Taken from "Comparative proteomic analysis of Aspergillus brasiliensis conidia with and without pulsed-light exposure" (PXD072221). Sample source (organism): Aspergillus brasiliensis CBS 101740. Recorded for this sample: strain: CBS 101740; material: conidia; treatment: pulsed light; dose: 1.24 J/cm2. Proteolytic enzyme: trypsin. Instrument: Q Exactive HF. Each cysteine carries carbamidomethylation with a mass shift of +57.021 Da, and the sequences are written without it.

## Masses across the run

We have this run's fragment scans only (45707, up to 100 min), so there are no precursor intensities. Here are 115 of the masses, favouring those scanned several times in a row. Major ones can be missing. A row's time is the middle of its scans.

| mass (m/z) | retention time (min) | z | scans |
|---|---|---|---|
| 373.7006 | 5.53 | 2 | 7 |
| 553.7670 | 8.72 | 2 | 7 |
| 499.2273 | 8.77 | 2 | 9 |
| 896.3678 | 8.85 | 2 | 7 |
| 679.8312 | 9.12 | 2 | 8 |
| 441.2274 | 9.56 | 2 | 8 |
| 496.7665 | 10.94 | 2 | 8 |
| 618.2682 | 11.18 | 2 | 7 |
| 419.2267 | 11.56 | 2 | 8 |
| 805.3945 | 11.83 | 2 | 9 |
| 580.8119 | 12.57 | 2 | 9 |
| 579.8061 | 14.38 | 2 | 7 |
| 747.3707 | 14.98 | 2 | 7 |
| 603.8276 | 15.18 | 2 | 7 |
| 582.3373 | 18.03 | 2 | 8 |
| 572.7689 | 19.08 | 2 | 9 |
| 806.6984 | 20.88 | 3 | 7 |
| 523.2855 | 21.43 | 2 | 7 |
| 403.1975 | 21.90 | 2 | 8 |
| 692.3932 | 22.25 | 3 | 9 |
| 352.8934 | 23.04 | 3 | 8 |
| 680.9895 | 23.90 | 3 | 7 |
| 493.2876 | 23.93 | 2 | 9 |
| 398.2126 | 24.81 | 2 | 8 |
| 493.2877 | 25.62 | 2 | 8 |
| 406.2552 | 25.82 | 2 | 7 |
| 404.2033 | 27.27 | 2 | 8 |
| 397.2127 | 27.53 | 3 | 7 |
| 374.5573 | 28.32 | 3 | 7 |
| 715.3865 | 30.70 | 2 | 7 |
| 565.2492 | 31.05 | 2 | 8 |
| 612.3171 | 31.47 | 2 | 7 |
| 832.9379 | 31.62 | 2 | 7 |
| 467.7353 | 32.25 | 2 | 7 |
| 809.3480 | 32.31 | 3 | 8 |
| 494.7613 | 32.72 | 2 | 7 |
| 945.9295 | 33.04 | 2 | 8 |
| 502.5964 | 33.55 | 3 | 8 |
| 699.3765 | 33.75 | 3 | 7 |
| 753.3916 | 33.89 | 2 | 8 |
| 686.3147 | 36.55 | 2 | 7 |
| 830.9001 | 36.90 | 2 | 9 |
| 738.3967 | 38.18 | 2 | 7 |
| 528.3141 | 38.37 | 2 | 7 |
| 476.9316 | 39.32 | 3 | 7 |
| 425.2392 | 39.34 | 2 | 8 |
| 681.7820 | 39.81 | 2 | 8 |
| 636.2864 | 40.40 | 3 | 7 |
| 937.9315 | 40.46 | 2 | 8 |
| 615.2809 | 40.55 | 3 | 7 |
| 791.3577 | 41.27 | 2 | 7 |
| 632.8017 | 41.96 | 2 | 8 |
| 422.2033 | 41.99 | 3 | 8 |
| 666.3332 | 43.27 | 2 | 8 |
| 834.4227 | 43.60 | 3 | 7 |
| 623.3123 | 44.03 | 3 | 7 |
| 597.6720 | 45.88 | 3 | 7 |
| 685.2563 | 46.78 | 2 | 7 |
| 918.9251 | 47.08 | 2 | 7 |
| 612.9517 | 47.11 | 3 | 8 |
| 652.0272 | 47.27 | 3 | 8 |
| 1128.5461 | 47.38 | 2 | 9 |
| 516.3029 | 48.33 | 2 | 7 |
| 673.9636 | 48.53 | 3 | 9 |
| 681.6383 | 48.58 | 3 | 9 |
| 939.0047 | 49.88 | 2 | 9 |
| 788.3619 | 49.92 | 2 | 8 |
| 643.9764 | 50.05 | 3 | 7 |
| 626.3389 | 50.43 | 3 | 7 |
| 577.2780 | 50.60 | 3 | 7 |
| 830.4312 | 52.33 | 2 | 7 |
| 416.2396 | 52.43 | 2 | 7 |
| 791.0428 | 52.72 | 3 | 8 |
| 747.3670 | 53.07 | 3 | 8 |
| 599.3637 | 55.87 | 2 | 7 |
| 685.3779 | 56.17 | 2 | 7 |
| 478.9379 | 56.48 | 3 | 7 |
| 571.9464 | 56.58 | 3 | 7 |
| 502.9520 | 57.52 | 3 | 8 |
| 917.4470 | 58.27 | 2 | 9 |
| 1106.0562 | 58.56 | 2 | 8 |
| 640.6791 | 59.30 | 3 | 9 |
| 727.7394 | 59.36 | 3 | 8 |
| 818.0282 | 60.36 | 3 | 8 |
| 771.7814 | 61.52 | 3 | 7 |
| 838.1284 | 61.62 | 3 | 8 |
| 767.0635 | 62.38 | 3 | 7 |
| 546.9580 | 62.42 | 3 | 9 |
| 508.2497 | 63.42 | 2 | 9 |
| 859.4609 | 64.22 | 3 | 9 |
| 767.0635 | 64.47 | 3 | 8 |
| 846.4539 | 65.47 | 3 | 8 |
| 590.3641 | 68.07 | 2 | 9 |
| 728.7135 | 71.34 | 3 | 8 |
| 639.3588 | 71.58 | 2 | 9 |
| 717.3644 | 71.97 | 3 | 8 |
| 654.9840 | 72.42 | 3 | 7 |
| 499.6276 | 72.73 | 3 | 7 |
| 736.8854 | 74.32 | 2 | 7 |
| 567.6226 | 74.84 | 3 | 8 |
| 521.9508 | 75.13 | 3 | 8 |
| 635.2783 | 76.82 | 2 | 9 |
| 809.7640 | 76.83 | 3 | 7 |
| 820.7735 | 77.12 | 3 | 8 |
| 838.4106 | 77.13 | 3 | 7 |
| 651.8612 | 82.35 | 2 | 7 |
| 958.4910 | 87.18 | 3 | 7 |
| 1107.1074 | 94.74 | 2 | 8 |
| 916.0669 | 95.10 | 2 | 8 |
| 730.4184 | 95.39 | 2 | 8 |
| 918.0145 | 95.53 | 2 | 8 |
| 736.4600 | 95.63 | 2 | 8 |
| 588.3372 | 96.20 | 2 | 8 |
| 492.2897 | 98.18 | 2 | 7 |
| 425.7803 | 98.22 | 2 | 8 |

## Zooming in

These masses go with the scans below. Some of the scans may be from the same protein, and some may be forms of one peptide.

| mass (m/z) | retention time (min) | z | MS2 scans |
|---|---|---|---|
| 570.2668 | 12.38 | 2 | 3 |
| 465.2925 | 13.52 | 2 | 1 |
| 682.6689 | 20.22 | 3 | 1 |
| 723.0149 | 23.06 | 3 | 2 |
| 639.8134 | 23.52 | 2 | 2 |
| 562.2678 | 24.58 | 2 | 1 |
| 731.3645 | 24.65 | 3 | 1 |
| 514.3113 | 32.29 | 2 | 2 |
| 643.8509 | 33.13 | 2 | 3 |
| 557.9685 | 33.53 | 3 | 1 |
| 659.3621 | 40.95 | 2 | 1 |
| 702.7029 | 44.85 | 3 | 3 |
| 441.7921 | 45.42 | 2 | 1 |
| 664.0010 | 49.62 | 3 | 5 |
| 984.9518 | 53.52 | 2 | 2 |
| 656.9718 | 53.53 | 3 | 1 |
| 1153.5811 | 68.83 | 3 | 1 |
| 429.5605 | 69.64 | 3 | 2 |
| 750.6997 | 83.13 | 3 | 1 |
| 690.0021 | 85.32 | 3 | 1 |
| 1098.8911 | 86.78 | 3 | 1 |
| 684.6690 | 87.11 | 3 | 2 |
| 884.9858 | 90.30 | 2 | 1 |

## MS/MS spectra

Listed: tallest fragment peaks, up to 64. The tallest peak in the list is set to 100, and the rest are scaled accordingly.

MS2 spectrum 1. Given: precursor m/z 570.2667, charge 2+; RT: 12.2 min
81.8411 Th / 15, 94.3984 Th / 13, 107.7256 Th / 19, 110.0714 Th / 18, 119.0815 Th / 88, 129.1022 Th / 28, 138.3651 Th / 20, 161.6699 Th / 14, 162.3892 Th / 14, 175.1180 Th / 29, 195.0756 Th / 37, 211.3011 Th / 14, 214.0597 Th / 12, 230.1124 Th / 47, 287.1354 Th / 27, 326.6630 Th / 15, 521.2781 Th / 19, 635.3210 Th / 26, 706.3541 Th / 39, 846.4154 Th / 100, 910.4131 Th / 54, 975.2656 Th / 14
Peak assignments:
175.1180: y1
230.1124: b2
287.1354: b3
521.2781: y4
635.3210: y5
706.3541: y6
846.4154: y8-CH4SO
910.4131: y8
Call: TQGM[Oxidation]ANAFQR
Match confidence: high, 99%
Source protein: Eukaryotic translation initiation factor 3 subunit C (NIP1, A0A1L9UYV2)

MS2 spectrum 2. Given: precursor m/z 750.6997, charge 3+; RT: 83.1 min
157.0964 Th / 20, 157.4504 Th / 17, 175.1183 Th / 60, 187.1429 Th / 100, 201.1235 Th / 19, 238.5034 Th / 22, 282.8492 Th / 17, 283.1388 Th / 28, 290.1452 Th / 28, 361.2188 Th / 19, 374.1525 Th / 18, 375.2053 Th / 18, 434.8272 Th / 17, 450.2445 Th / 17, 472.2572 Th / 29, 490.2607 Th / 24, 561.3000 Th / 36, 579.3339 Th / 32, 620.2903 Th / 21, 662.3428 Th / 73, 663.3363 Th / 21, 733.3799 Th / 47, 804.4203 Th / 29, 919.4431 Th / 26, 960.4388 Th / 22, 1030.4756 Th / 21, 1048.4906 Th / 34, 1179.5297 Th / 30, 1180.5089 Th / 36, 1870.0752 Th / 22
Peak assignments:
157.0964: b2
175.1183: y1
361.2188: y3
374.1525: b4
472.2572: y4-H2O
490.2607: y4
561.3000: y5
662.3428: y6
733.3799: y7
804.4203: y8
919.4431: y9
1030.4756: y10-H2O
1048.4906: y10
1179.5297: y11
Call: GVGCIPINFLMEDAATAEVSR
Match confidence: high, 99%
Source protein: Malate synthase (ASPBRDRAFT_46355, A0A1L9UBU2)

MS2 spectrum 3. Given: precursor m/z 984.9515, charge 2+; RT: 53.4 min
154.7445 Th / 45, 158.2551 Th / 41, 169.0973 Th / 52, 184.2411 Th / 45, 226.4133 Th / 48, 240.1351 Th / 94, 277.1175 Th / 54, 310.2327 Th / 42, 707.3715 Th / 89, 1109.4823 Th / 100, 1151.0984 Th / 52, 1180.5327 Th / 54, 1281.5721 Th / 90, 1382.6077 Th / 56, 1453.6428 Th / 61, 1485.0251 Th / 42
Peak assignments:
169.0973: int(AP)
240.1351: int(APA)
277.1175: b2
707.3715: y7
1109.4823: y11
1180.5327: y12
1281.5721: y13
1382.6077: y14
1453.6428: y15
Call: FEAPAATTAGDDDGFATVGR
Match confidence: fairly high, 90%
Source protein: Eukaryotic translation initiation factor 3 subunit C (NIP1, A0A1L9UYV2)

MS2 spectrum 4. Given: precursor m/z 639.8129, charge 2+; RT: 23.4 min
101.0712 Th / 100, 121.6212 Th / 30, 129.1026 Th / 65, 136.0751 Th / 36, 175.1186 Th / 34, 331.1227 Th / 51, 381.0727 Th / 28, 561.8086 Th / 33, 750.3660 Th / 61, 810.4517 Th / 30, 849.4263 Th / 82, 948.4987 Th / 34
Peak assignments:
101.0712: immonium Q
129.1026: y1-H2O
331.1227: b3
750.3660: y7
849.4263: y8
948.4987: y9
Call: DSQVVSNSLDSK
Match confidence: fairly high, 90%
Source protein: Ribosomal protein S13p/S18e (ASPBRDRAFT_205622, A0A1L9UNP1)

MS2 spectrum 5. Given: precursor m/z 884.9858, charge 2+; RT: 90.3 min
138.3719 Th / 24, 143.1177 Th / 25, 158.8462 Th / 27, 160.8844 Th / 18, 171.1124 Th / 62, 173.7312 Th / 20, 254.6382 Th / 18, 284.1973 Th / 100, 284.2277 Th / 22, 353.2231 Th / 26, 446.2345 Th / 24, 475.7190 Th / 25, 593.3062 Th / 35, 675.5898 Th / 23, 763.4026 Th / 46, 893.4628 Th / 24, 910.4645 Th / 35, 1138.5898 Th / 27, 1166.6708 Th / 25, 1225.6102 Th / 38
Peak assignments:
143.1177: a2
171.1124: b2
284.1973: b3
446.2345: y4
593.3062: y5
763.4026: y7
893.4628: y8-NH3
910.4645: y8
1138.5898: y10
1225.6102: y11
Call: AVLFLSDIFGLFNNAK
Match confidence: high, 99%
Source protein: Dienelactone hydrolase domain-containing protein (ASPBRDRAFT_40883, A0A1L9UNG7)

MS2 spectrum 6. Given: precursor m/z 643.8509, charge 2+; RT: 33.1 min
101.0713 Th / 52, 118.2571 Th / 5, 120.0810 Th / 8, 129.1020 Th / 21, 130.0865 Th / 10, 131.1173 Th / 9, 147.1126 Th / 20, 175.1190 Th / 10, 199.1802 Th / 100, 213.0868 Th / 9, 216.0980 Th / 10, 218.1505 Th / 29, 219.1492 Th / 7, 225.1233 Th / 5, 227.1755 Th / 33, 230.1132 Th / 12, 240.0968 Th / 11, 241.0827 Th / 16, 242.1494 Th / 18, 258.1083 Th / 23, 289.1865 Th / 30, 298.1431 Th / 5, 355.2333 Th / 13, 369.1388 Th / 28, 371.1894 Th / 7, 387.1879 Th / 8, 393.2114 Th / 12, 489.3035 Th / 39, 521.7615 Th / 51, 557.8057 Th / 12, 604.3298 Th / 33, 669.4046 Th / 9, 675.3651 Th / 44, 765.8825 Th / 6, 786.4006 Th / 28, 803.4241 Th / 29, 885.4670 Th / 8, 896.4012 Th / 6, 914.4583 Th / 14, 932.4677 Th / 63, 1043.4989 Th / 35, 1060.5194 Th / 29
Peak assignments:
101.0713: immonium Q
129.1020: y1-H2O
130.0865: y1-NH3
147.1126: y1
199.1802: a2
218.1505: y2
227.1755: b2
230.1132: int(QE-CO)
240.0968: int(QE-H2O)
242.1494: int(LQ)
258.1083: int(QE)
289.1865: y3
355.2333: b3
371.1894: int(LQE)
387.1879: int(ADSL)
393.2114: y8-H2O^2+
489.3035: y5
521.7615: y10-H2O^2+
604.3298: y6
675.3651: y7
786.4006: y8-NH3
803.4241: y8
914.4583: y9-H2O
932.4677: y9
1043.4989: y10-NH3
1060.5194: y10
Call: LLQEQADSLAAK
Match confidence: high, 99%
Source protein: Malate synthase (ASPBRDRAFT_46355, A0A1L9UBU2)

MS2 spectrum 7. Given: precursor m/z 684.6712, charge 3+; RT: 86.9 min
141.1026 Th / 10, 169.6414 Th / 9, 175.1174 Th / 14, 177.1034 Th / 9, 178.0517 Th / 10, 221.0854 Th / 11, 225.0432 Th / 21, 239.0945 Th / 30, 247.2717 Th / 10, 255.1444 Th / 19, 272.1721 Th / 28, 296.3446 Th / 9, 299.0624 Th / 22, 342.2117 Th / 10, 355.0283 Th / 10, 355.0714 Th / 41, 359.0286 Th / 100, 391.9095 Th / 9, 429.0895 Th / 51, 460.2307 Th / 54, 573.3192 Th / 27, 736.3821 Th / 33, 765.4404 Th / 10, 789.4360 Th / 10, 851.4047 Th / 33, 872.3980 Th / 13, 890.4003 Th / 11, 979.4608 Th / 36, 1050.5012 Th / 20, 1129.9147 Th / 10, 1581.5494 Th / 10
Peak assignments:
175.1174: y1
255.1444: y2-NH3
272.1721: y2
460.2307: y4
573.3192: y5
736.3821: y6
851.4047: y7
872.3980: b7-NH3
979.4608: y8
1050.5012: y9
Call: LWNDVFNLAQDYIGMPR
Match confidence: high, 99%
Source protein: Malate synthase (ASPBRDRAFT_46355, A0A1L9UBU2)

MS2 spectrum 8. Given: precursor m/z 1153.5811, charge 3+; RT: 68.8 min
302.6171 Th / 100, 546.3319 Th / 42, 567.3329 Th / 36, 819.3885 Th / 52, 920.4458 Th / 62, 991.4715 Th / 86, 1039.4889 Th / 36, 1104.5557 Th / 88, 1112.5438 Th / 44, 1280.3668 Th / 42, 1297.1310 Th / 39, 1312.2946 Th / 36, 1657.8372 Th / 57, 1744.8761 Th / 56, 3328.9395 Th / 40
Peak assignments:
819.3885: y8
991.4715: y10
1104.5557: y11
1112.5438: b11
1657.8372: y16
1744.8761: y17
Call: LGTYNGHQGAIWTVDVSPNTQILATGSADNTVR picked at isotope +2
Match confidence: low, 60%
Source protein: Eukaryotic translation initiation factor 3 subunit I (TIF34, A0A1L9UVB5), if the peptide is right

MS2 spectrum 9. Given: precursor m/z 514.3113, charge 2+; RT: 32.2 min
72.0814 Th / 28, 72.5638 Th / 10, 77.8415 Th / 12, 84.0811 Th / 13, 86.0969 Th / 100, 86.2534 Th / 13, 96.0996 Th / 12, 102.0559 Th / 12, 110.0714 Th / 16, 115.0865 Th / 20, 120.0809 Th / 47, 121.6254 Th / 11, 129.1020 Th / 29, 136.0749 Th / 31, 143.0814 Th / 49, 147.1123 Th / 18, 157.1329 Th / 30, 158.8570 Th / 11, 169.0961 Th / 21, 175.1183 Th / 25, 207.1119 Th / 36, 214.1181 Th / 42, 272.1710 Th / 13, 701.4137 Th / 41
Peak assignments:
84.0811: immonium K-NH3
86.0969: immonium L/I
115.0865: a2
129.1020: y1-H2O
143.0814: b2
147.1123: y1
214.1181: b3
701.4137: y7
Call: AAAIGSSPIIK
Match confidence: fairly high, 90%
Source protein: Uncharacterized protein (ASPBRDRAFT_671560, A0A1L9UQ93)

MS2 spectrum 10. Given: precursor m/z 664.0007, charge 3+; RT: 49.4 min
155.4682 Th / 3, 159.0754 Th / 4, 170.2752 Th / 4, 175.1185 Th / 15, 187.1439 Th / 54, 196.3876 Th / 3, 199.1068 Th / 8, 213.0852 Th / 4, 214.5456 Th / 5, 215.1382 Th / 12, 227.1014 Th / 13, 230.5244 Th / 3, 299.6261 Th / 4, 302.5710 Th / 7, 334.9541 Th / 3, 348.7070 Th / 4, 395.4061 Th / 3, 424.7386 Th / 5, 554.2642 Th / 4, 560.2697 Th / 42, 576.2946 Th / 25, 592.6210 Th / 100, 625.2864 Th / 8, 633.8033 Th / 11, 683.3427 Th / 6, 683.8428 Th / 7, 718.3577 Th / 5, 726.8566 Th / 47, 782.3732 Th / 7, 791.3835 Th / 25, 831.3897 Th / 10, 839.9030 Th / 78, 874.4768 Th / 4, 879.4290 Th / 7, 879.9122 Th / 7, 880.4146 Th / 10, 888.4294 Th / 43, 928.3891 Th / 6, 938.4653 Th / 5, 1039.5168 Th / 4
Peak assignments: none made
Call: none found

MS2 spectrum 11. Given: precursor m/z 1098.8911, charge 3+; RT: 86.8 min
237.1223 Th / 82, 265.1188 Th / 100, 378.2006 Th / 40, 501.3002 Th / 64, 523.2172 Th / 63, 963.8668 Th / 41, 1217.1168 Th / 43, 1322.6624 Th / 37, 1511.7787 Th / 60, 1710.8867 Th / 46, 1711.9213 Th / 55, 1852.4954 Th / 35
Peak assignments:
237.1223: a2
265.1188: b2
378.2006: b3
501.3002: y4
523.2172: int(PFYD)
1217.1168: y21^2+
1710.8867: y15
Call: TYLFTYAPFYDSLSISTLATM[Oxidation]FELPEKK picked at isotope +2
Match confidence: low, 60%
Source protein: Eukaryotic translation initiation factor 3 subunit C (NIP1, A0A1L9UYV2), if the peptide is right

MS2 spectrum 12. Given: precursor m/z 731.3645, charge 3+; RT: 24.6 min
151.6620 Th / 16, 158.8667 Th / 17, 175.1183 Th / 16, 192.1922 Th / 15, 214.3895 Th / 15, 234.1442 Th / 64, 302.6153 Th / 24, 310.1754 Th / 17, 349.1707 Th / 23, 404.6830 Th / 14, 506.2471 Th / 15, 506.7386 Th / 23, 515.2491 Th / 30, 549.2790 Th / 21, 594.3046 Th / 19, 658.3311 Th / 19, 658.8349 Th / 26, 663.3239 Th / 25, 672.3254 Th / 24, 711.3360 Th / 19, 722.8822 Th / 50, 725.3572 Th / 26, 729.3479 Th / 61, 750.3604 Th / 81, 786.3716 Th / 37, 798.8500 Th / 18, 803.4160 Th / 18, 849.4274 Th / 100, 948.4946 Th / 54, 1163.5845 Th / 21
Against scan 4, this peptide measures about 913.46 Da heavier. Recurring here: scan 4's y7, y8 and y9.
Peak assignments:
234.1442: y2
349.1707: y3
506.2471: b9-H2O^2+
506.7386: b9-NH3^2+
515.2491: b9^2+
549.2790: y5
663.3239: y6
672.3254: b12^2+
711.3360: b6-H2O
725.3572: precursor-H2O^3+
729.3479: b6
750.3604: y7
786.3716: b7
849.4274: y8
948.4946: y9
1163.5845: y11
Call: QRDITDGKDSQVVSNSLDSK
Match confidence: high, 99%
Source protein: Ribosomal protein S13p/S18e (ASPBRDRAFT_205622, A0A1L9UNP1)

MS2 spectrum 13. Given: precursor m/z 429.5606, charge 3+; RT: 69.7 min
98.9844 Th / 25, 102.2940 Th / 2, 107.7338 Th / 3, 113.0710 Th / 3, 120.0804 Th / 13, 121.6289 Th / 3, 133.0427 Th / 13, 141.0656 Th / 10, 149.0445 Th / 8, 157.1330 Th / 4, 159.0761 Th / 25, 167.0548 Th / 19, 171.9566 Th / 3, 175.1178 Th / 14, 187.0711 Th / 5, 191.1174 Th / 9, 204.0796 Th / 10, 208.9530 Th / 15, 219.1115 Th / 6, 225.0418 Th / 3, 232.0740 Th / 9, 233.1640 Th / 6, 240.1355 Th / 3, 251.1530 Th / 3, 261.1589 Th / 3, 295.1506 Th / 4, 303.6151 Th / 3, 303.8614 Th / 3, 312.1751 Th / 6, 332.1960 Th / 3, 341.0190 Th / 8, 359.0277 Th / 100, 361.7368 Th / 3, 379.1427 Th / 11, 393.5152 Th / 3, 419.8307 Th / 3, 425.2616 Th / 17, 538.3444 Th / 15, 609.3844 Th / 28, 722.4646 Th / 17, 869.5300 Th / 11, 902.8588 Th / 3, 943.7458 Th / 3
Peak assignments:
120.0804: immonium F
133.0427: immonium C(cam)
159.0761: a2
175.1178: y1
187.0711: b2
261.1589: y4-NH3^2+
295.1506: y2-NH3
312.1751: y2
332.1960: int(AFL)
361.7368: y6^2+
379.1427: int(CAF)
425.2616: y3
538.3444: y4
609.3844: y5
722.4646: y6
869.5300: y7
Call: DACAFLAILHR
Match confidence: high, 99%
Source protein: Malate synthase (ASPBRDRAFT_46355, A0A1L9UBU2)

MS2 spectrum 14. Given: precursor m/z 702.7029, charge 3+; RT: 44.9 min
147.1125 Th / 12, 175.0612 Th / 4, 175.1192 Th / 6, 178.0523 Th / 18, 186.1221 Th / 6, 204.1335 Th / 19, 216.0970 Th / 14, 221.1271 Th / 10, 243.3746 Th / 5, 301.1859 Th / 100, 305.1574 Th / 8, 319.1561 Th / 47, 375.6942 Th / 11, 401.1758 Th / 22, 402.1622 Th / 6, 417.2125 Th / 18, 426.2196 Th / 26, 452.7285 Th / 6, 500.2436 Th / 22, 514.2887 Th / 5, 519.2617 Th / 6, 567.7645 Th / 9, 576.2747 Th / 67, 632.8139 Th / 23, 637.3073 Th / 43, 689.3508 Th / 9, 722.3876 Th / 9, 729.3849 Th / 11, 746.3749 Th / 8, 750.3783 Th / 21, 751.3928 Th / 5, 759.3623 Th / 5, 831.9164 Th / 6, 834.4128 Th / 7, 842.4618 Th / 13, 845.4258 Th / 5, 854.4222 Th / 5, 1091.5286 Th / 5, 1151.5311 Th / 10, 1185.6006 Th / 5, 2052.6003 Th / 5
Peak assignments:
147.1125: y1
186.1221: y2-H2O
204.1335: y2
216.0970: int(NT)
301.1859: y3
319.1561: b5^2+
375.6942: b6^2+
401.1758: b3
402.1622: int(TAND)
417.2125: b7-H2O^2+
426.2196: b7^2+
452.7285: b8-H2O^2+
500.2436: b4
514.2887: y5
567.7645: b10-NH3^2+
576.2747: b10^2+
632.8139: b11^2+
637.3073: b5
689.3508: b12^2+
722.3876: a6
729.3849: y7
746.3749: b13^2+
750.3783: b6
834.4128: b7-NH3
842.4618: y8
845.4258: b15-NH3^2+
1151.5311: b10
Call: REDVHITANDLLNTNVPGK
Match confidence: high, 99%
Source protein: Malate synthase (ASPBRDRAFT_46355, A0A1L9UBU2)

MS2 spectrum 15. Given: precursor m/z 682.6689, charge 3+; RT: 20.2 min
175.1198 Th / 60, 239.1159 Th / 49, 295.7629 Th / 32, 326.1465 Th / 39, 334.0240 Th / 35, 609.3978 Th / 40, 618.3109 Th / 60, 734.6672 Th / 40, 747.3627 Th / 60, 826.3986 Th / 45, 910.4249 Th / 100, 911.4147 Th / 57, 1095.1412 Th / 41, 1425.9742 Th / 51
Peak assignments:
175.1198: y1
239.1159: b2
326.1465: b3
618.3109: y5
747.3627: y6
826.3986: b9
910.4249: y7
Call: THSASITAGPNVYEADEKR
Match confidence: fairly high, 90%
Source protein: Sm protein F (ASPBRDRAFT_78787, A0A1L9U584)

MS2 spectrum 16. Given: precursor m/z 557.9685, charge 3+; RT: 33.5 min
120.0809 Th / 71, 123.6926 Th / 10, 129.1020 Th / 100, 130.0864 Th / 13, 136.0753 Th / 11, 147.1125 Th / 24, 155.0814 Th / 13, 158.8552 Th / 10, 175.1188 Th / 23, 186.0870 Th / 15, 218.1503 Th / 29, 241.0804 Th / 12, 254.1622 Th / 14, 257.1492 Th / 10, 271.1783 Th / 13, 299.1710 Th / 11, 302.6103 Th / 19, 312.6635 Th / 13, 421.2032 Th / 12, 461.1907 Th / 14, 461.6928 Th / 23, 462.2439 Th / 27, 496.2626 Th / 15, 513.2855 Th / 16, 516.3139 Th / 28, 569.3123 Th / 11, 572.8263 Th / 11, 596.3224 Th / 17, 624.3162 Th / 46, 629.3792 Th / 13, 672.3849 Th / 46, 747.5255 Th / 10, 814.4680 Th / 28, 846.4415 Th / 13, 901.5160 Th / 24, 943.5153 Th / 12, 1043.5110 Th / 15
Peak assignments:
120.0809: immonium F
186.0870: int(GGA)
218.1503: y2
254.1622: b2
299.1710: int(GGAL)
312.6635: b6^2+
421.2032: b8-NH3^2+
496.2626: b5
516.3139: y6
596.3224: a6
624.3162: b6
814.4680: y10
901.5160: y11
1043.5110: b11
Call: RPGGQQFSGGALGGAIKA
Match confidence: fairly high, 90%
Source protein: Eukaryotic translation initiation factor 3 subunit C (NIP1, A0A1L9UYV2)

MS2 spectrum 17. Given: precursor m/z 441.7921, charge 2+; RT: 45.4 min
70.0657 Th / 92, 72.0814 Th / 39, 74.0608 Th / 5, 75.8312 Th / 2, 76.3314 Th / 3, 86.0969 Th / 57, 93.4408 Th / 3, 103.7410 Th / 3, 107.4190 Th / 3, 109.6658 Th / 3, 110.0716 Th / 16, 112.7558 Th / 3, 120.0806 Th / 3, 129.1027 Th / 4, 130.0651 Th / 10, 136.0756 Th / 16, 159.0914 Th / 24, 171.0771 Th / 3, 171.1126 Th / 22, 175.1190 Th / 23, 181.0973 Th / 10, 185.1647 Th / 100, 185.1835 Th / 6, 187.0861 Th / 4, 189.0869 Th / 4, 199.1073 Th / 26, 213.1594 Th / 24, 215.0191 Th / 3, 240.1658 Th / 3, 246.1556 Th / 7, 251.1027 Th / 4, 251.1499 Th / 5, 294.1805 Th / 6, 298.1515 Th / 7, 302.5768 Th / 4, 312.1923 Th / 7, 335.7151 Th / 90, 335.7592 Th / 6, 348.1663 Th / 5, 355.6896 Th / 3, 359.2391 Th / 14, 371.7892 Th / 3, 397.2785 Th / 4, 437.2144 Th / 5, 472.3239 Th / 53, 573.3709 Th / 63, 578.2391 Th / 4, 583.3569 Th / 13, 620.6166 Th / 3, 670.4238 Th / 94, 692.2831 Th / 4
Peak assignments:
70.0657: immonium P
72.0814: immonium V
74.0608: immonium T
86.0969: immonium L/I
171.1126: int(PT-CO)
175.1190: y1
181.0973: int(PT-H2O)
185.1647: a2
199.1073: int(PT)
213.1594: b2
246.1556: y2
294.1805: int(LPT-H2O)
312.1923: int(LPT)
335.7151: y6^2+
359.2391: y3
472.3239: y4
573.3709: y5
670.4238: y6
Call: VLPTLIAR
Match confidence: high, 99%
Source protein: Malate synthase (ASPBRDRAFT_46355, A0A1L9UBU2)

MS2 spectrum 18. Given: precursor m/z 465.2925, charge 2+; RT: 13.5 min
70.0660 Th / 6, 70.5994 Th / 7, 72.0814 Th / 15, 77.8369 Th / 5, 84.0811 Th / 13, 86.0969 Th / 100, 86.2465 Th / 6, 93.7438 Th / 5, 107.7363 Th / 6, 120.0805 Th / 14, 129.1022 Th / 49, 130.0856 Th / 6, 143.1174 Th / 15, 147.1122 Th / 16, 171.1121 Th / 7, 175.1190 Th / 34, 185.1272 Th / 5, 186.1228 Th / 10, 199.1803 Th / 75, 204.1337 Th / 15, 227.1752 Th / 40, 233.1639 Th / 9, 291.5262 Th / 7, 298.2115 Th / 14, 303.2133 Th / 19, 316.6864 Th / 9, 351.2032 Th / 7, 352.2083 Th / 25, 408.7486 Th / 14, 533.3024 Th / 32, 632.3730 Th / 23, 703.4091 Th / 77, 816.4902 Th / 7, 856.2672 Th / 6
Peak assignments:
72.0814: immonium V
84.0811: immonium K-NH3
86.0969: immonium L/I
143.1174: int(AV-CO)
171.1121: int(AV)
175.1190: y1
185.1272: int(LA)
199.1803: a2
227.1752: b2
298.2115: b3
303.2133: y2
316.6864: y5^2+
352.2083: y6^2+
408.7486: y7^2+
533.3024: y4
632.3730: y5
703.4091: y6
816.4902: y7
Call: LLAVTEKR
Match confidence: high, 99%
Source protein: Eukaryotic translation initiation factor 3 subunit I (TIF34, A0A1L9UVB5)

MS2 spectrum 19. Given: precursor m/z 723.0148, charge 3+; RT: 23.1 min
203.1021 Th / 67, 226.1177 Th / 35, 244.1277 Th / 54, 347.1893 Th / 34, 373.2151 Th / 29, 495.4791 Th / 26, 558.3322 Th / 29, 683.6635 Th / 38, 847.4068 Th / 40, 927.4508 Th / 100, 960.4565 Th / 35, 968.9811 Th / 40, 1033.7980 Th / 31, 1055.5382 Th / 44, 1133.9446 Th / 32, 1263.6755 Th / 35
Peak assignments:
203.1021: a2
244.1277: int(DK)
347.1893: y3
847.4068: y15^2+
927.4508: y8
960.4565: y17-NH3^2+
968.9811: y17^2+
1055.5382: y9
Call: TEDKTEAEAHKFGTQFAEK
Match confidence: fairly high, 90%
Source protein: EthD domain-containing protein (ASPBRDRAFT_164061, A0A1L9U3Z6)

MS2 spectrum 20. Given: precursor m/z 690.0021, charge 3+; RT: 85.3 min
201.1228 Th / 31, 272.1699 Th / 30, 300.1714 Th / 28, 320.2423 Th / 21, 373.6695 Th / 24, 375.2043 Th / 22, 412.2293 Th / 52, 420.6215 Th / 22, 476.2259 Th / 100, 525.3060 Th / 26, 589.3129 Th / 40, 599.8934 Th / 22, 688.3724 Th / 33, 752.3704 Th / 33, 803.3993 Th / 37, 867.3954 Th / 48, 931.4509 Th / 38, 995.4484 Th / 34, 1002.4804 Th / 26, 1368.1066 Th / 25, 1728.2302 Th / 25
Relative to scan 7, the neutral mass is about 15.99 Da heavier. The peaks in common include that scan's y2. Moved by the same mass: scan 7's y4 to 476.2259, y5 to 589.3129, y6 to 752.3704, y7 to 867.3954, y8 to 995.4484.
Peak assignments:
272.1699: y2
300.1714: b2
412.2293: y4-CH4SO
476.2259: y4
589.3129: y5
688.3724: y6-CH4SO
752.3704: y6
803.3993: y7-CH4SO
867.3954: y7
931.4509: y8-CH4SO
995.4484: y8
Call: LWNDVFNLAQDYIGM[Oxidation]PR
Match confidence: fairly high, 90%
Source protein: Malate synthase (ASPBRDRAFT_46355, A0A1L9UBU2)

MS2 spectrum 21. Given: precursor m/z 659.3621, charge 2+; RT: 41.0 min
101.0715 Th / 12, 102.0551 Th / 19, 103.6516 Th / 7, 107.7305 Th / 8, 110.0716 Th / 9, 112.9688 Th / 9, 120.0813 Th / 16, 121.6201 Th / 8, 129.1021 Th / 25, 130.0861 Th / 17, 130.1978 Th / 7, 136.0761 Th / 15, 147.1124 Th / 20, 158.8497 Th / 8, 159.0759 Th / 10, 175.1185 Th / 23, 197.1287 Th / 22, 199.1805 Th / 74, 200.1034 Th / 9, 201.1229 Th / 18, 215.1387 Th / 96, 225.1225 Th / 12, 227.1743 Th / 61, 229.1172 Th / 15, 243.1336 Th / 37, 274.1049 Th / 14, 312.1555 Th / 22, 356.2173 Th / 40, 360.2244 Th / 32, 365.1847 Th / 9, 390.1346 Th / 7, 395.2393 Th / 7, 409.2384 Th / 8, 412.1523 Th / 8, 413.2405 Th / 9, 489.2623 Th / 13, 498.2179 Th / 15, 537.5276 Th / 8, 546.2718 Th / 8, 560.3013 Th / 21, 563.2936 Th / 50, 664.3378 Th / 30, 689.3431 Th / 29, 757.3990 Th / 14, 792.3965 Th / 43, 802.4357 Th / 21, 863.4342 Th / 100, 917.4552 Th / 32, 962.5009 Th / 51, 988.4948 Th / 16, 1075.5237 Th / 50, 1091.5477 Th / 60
Peak assignments:
101.0715: immonium Q
102.0551: immonium E
136.0761: immonium Y
175.1185: y1
199.1805: a2
200.1034: int(AQ)
201.1229: int(EV-CO)
227.1743: b2
229.1172: int(EV)
356.2173: b3
413.2405: int(LEVA)
546.2718: y9^2+
563.2936: y4
664.3378: y5
792.3965: y6
863.4342: y7
962.5009: y8
1091.5477: y9
Call: LLEVAQTPYQR
Match confidence: high, 99%
Source protein: Eukaryotic translation initiation factor 3 subunit C (NIP1, A0A1L9UYV2)
Looks chimeric with: ELSADLEAEGGVK, 2+, precursor 659.33. Ions: y1 147.1124, b2 243.1336, y4 360.2244, y5 489.2623, y6 560.3013, y7 689.3431, y9 917.4552, y10 988.4948, y11 1075.5237

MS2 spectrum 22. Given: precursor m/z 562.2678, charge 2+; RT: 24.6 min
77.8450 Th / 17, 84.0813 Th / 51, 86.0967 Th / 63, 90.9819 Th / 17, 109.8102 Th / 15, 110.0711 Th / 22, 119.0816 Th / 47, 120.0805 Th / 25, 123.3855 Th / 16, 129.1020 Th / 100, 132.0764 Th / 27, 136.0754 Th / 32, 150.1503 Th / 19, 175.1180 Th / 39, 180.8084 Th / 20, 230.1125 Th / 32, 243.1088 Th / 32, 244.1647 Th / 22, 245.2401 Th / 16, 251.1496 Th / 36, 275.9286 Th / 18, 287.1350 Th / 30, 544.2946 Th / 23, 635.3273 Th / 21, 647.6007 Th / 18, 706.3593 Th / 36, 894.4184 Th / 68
Compared with scan 1, the neutral mass is about 16.00 Da lighter. Shared peaks include scan 1's b2, b3, y1, y5 and y6. Shifted by that mass: that scan's y8 to 894.4184.
Peak assignments:
120.0805: immonium F
175.1180: y1
230.1125: b2
287.1350: b3
635.3273: y5
706.3593: y6
894.4184: y8
Call: TQGMANAFQR
Match confidence: high, 99%
Source protein: Eukaryotic translation initiation factor 3 subunit C (NIP1, A0A1L9UYV2)

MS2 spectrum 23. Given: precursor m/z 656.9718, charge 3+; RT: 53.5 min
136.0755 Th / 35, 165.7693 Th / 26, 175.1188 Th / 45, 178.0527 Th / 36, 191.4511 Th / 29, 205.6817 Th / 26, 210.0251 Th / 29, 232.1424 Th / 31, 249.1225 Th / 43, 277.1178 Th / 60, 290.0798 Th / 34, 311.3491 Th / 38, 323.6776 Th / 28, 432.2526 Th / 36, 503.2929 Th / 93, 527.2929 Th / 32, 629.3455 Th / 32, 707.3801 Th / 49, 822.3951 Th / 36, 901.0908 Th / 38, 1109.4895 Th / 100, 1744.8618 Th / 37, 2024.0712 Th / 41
Same neutral mass as scan 3, at another charge and at about the same time. The peaks in common include scan 3's b2, y7 and y11.
Peak assignments:
175.1188: y1
232.1424: y2
249.1225: a2
277.1178: b2
432.2526: y4
503.2929: y5
707.3801: y7
822.3951: y8
1109.4895: y11
Call: FEAPAATTAGDDDGFATVGR
Match confidence: fairly high, 90%
Source protein: Eukaryotic translation initiation factor 3 subunit C (NIP1, A0A1L9UYV2)

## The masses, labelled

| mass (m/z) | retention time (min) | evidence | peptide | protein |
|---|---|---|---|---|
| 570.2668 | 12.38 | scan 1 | TQGM[Oxidation]ANAFQR | NIP1 |
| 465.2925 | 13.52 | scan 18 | LLAVTEKR | TIF34 |
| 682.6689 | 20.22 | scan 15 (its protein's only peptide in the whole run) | THSASITAGPNVYEADEKR | Sm protein F (A0A1L9U584) (rests on one peptide) |
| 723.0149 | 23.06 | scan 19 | TEDKTEAEAHKFGTQFAEK | EthD domain-containing protein (A0A1L9U3Z6) |
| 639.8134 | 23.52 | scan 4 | DSQVVSNSLDSK | Ribosomal protein S13p/S18e (A0A1L9UNP1) |
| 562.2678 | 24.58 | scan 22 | TQGMANAFQR | NIP1 |
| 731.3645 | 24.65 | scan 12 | QRDITDGKDSQVVSNSLDSK | Ribosomal protein S13p/S18e (A0A1L9UNP1) |
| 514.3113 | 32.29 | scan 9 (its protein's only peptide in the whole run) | AAAIGSSPIIK | Uncharacterized protein (A0A1L9UQ93) (rests on one peptide) |
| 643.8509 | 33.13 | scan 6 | LLQEQADSLAAK | Malate synthase (A0A1L9UBU2) |
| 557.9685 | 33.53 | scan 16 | RPGGQQFSGGALGGAIKA | NIP1 |
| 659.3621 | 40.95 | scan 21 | LLEVAQTPYQR | NIP1 |
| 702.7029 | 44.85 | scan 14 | REDVHITANDLLNTNVPGK | Malate synthase (A0A1L9UBU2) |
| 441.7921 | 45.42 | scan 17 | VLPTLIAR | Malate synthase (A0A1L9UBU2) |
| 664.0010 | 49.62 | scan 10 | not assigned | - |
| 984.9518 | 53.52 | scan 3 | FEAPAATTAGDDDGFATVGR | NIP1 |
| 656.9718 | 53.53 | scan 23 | FEAPAATTAGDDDGFATVGR | NIP1 |
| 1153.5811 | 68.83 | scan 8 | LGTYNGHQGAIWTVDVSPNTQILATGSADNTVR picked at isotope +2 (uncertain) | TIF34, if the peptide is right |
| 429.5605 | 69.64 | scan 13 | DACAFLAILHR | Malate synthase (A0A1L9UBU2) |
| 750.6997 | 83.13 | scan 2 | GVGCIPINFLMEDAATAEVSR | Malate synthase (A0A1L9UBU2) |
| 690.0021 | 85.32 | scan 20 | LWNDVFNLAQDYIGM[Oxidation]PR | Malate synthase (A0A1L9UBU2) |
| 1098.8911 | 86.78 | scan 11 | TYLFTYAPFYDSLSISTLATM[Oxidation]FELPEKK picked at isotope +2 (uncertain) | NIP1, if the peptide is right |
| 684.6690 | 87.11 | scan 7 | LWNDVFNLAQDYIGMPR | Malate synthase (A0A1L9UBU2) |
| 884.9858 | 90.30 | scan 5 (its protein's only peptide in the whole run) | AVLFLSDIFGLFNNAK | Dienelactone hydrolase domain-containing protein (A0A1L9UNG7) (rests on one peptide) |

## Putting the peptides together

- Scans 1, 3, 16, 21, 22 and 23: 4 peptides of Eukaryotic translation initiation factor 3 subunit C (NIP1, A0A1L9UYV2). These scans cover residues 218-237, 277-287, 806-815 and 847-864 of its 864 residues. Scan 11 may belong here too.
- Scans 2, 6, 7, 13, 14, 17 and 20: 6 peptides of Malate synthase (ASPBRDRAFT_46355, A0A1L9UBU2). These scans cover residues 28-38, 161-168, 226-242, 396-414, 437-457 and 484-495 of its 542 residues.
- Scans 4 and 12: 2 peptides of Ribosomal protein S13p/S18e (ASPBRDRAFT_205622, A0A1L9UNP1). These scans cover residues 94-113 of its 160 residues.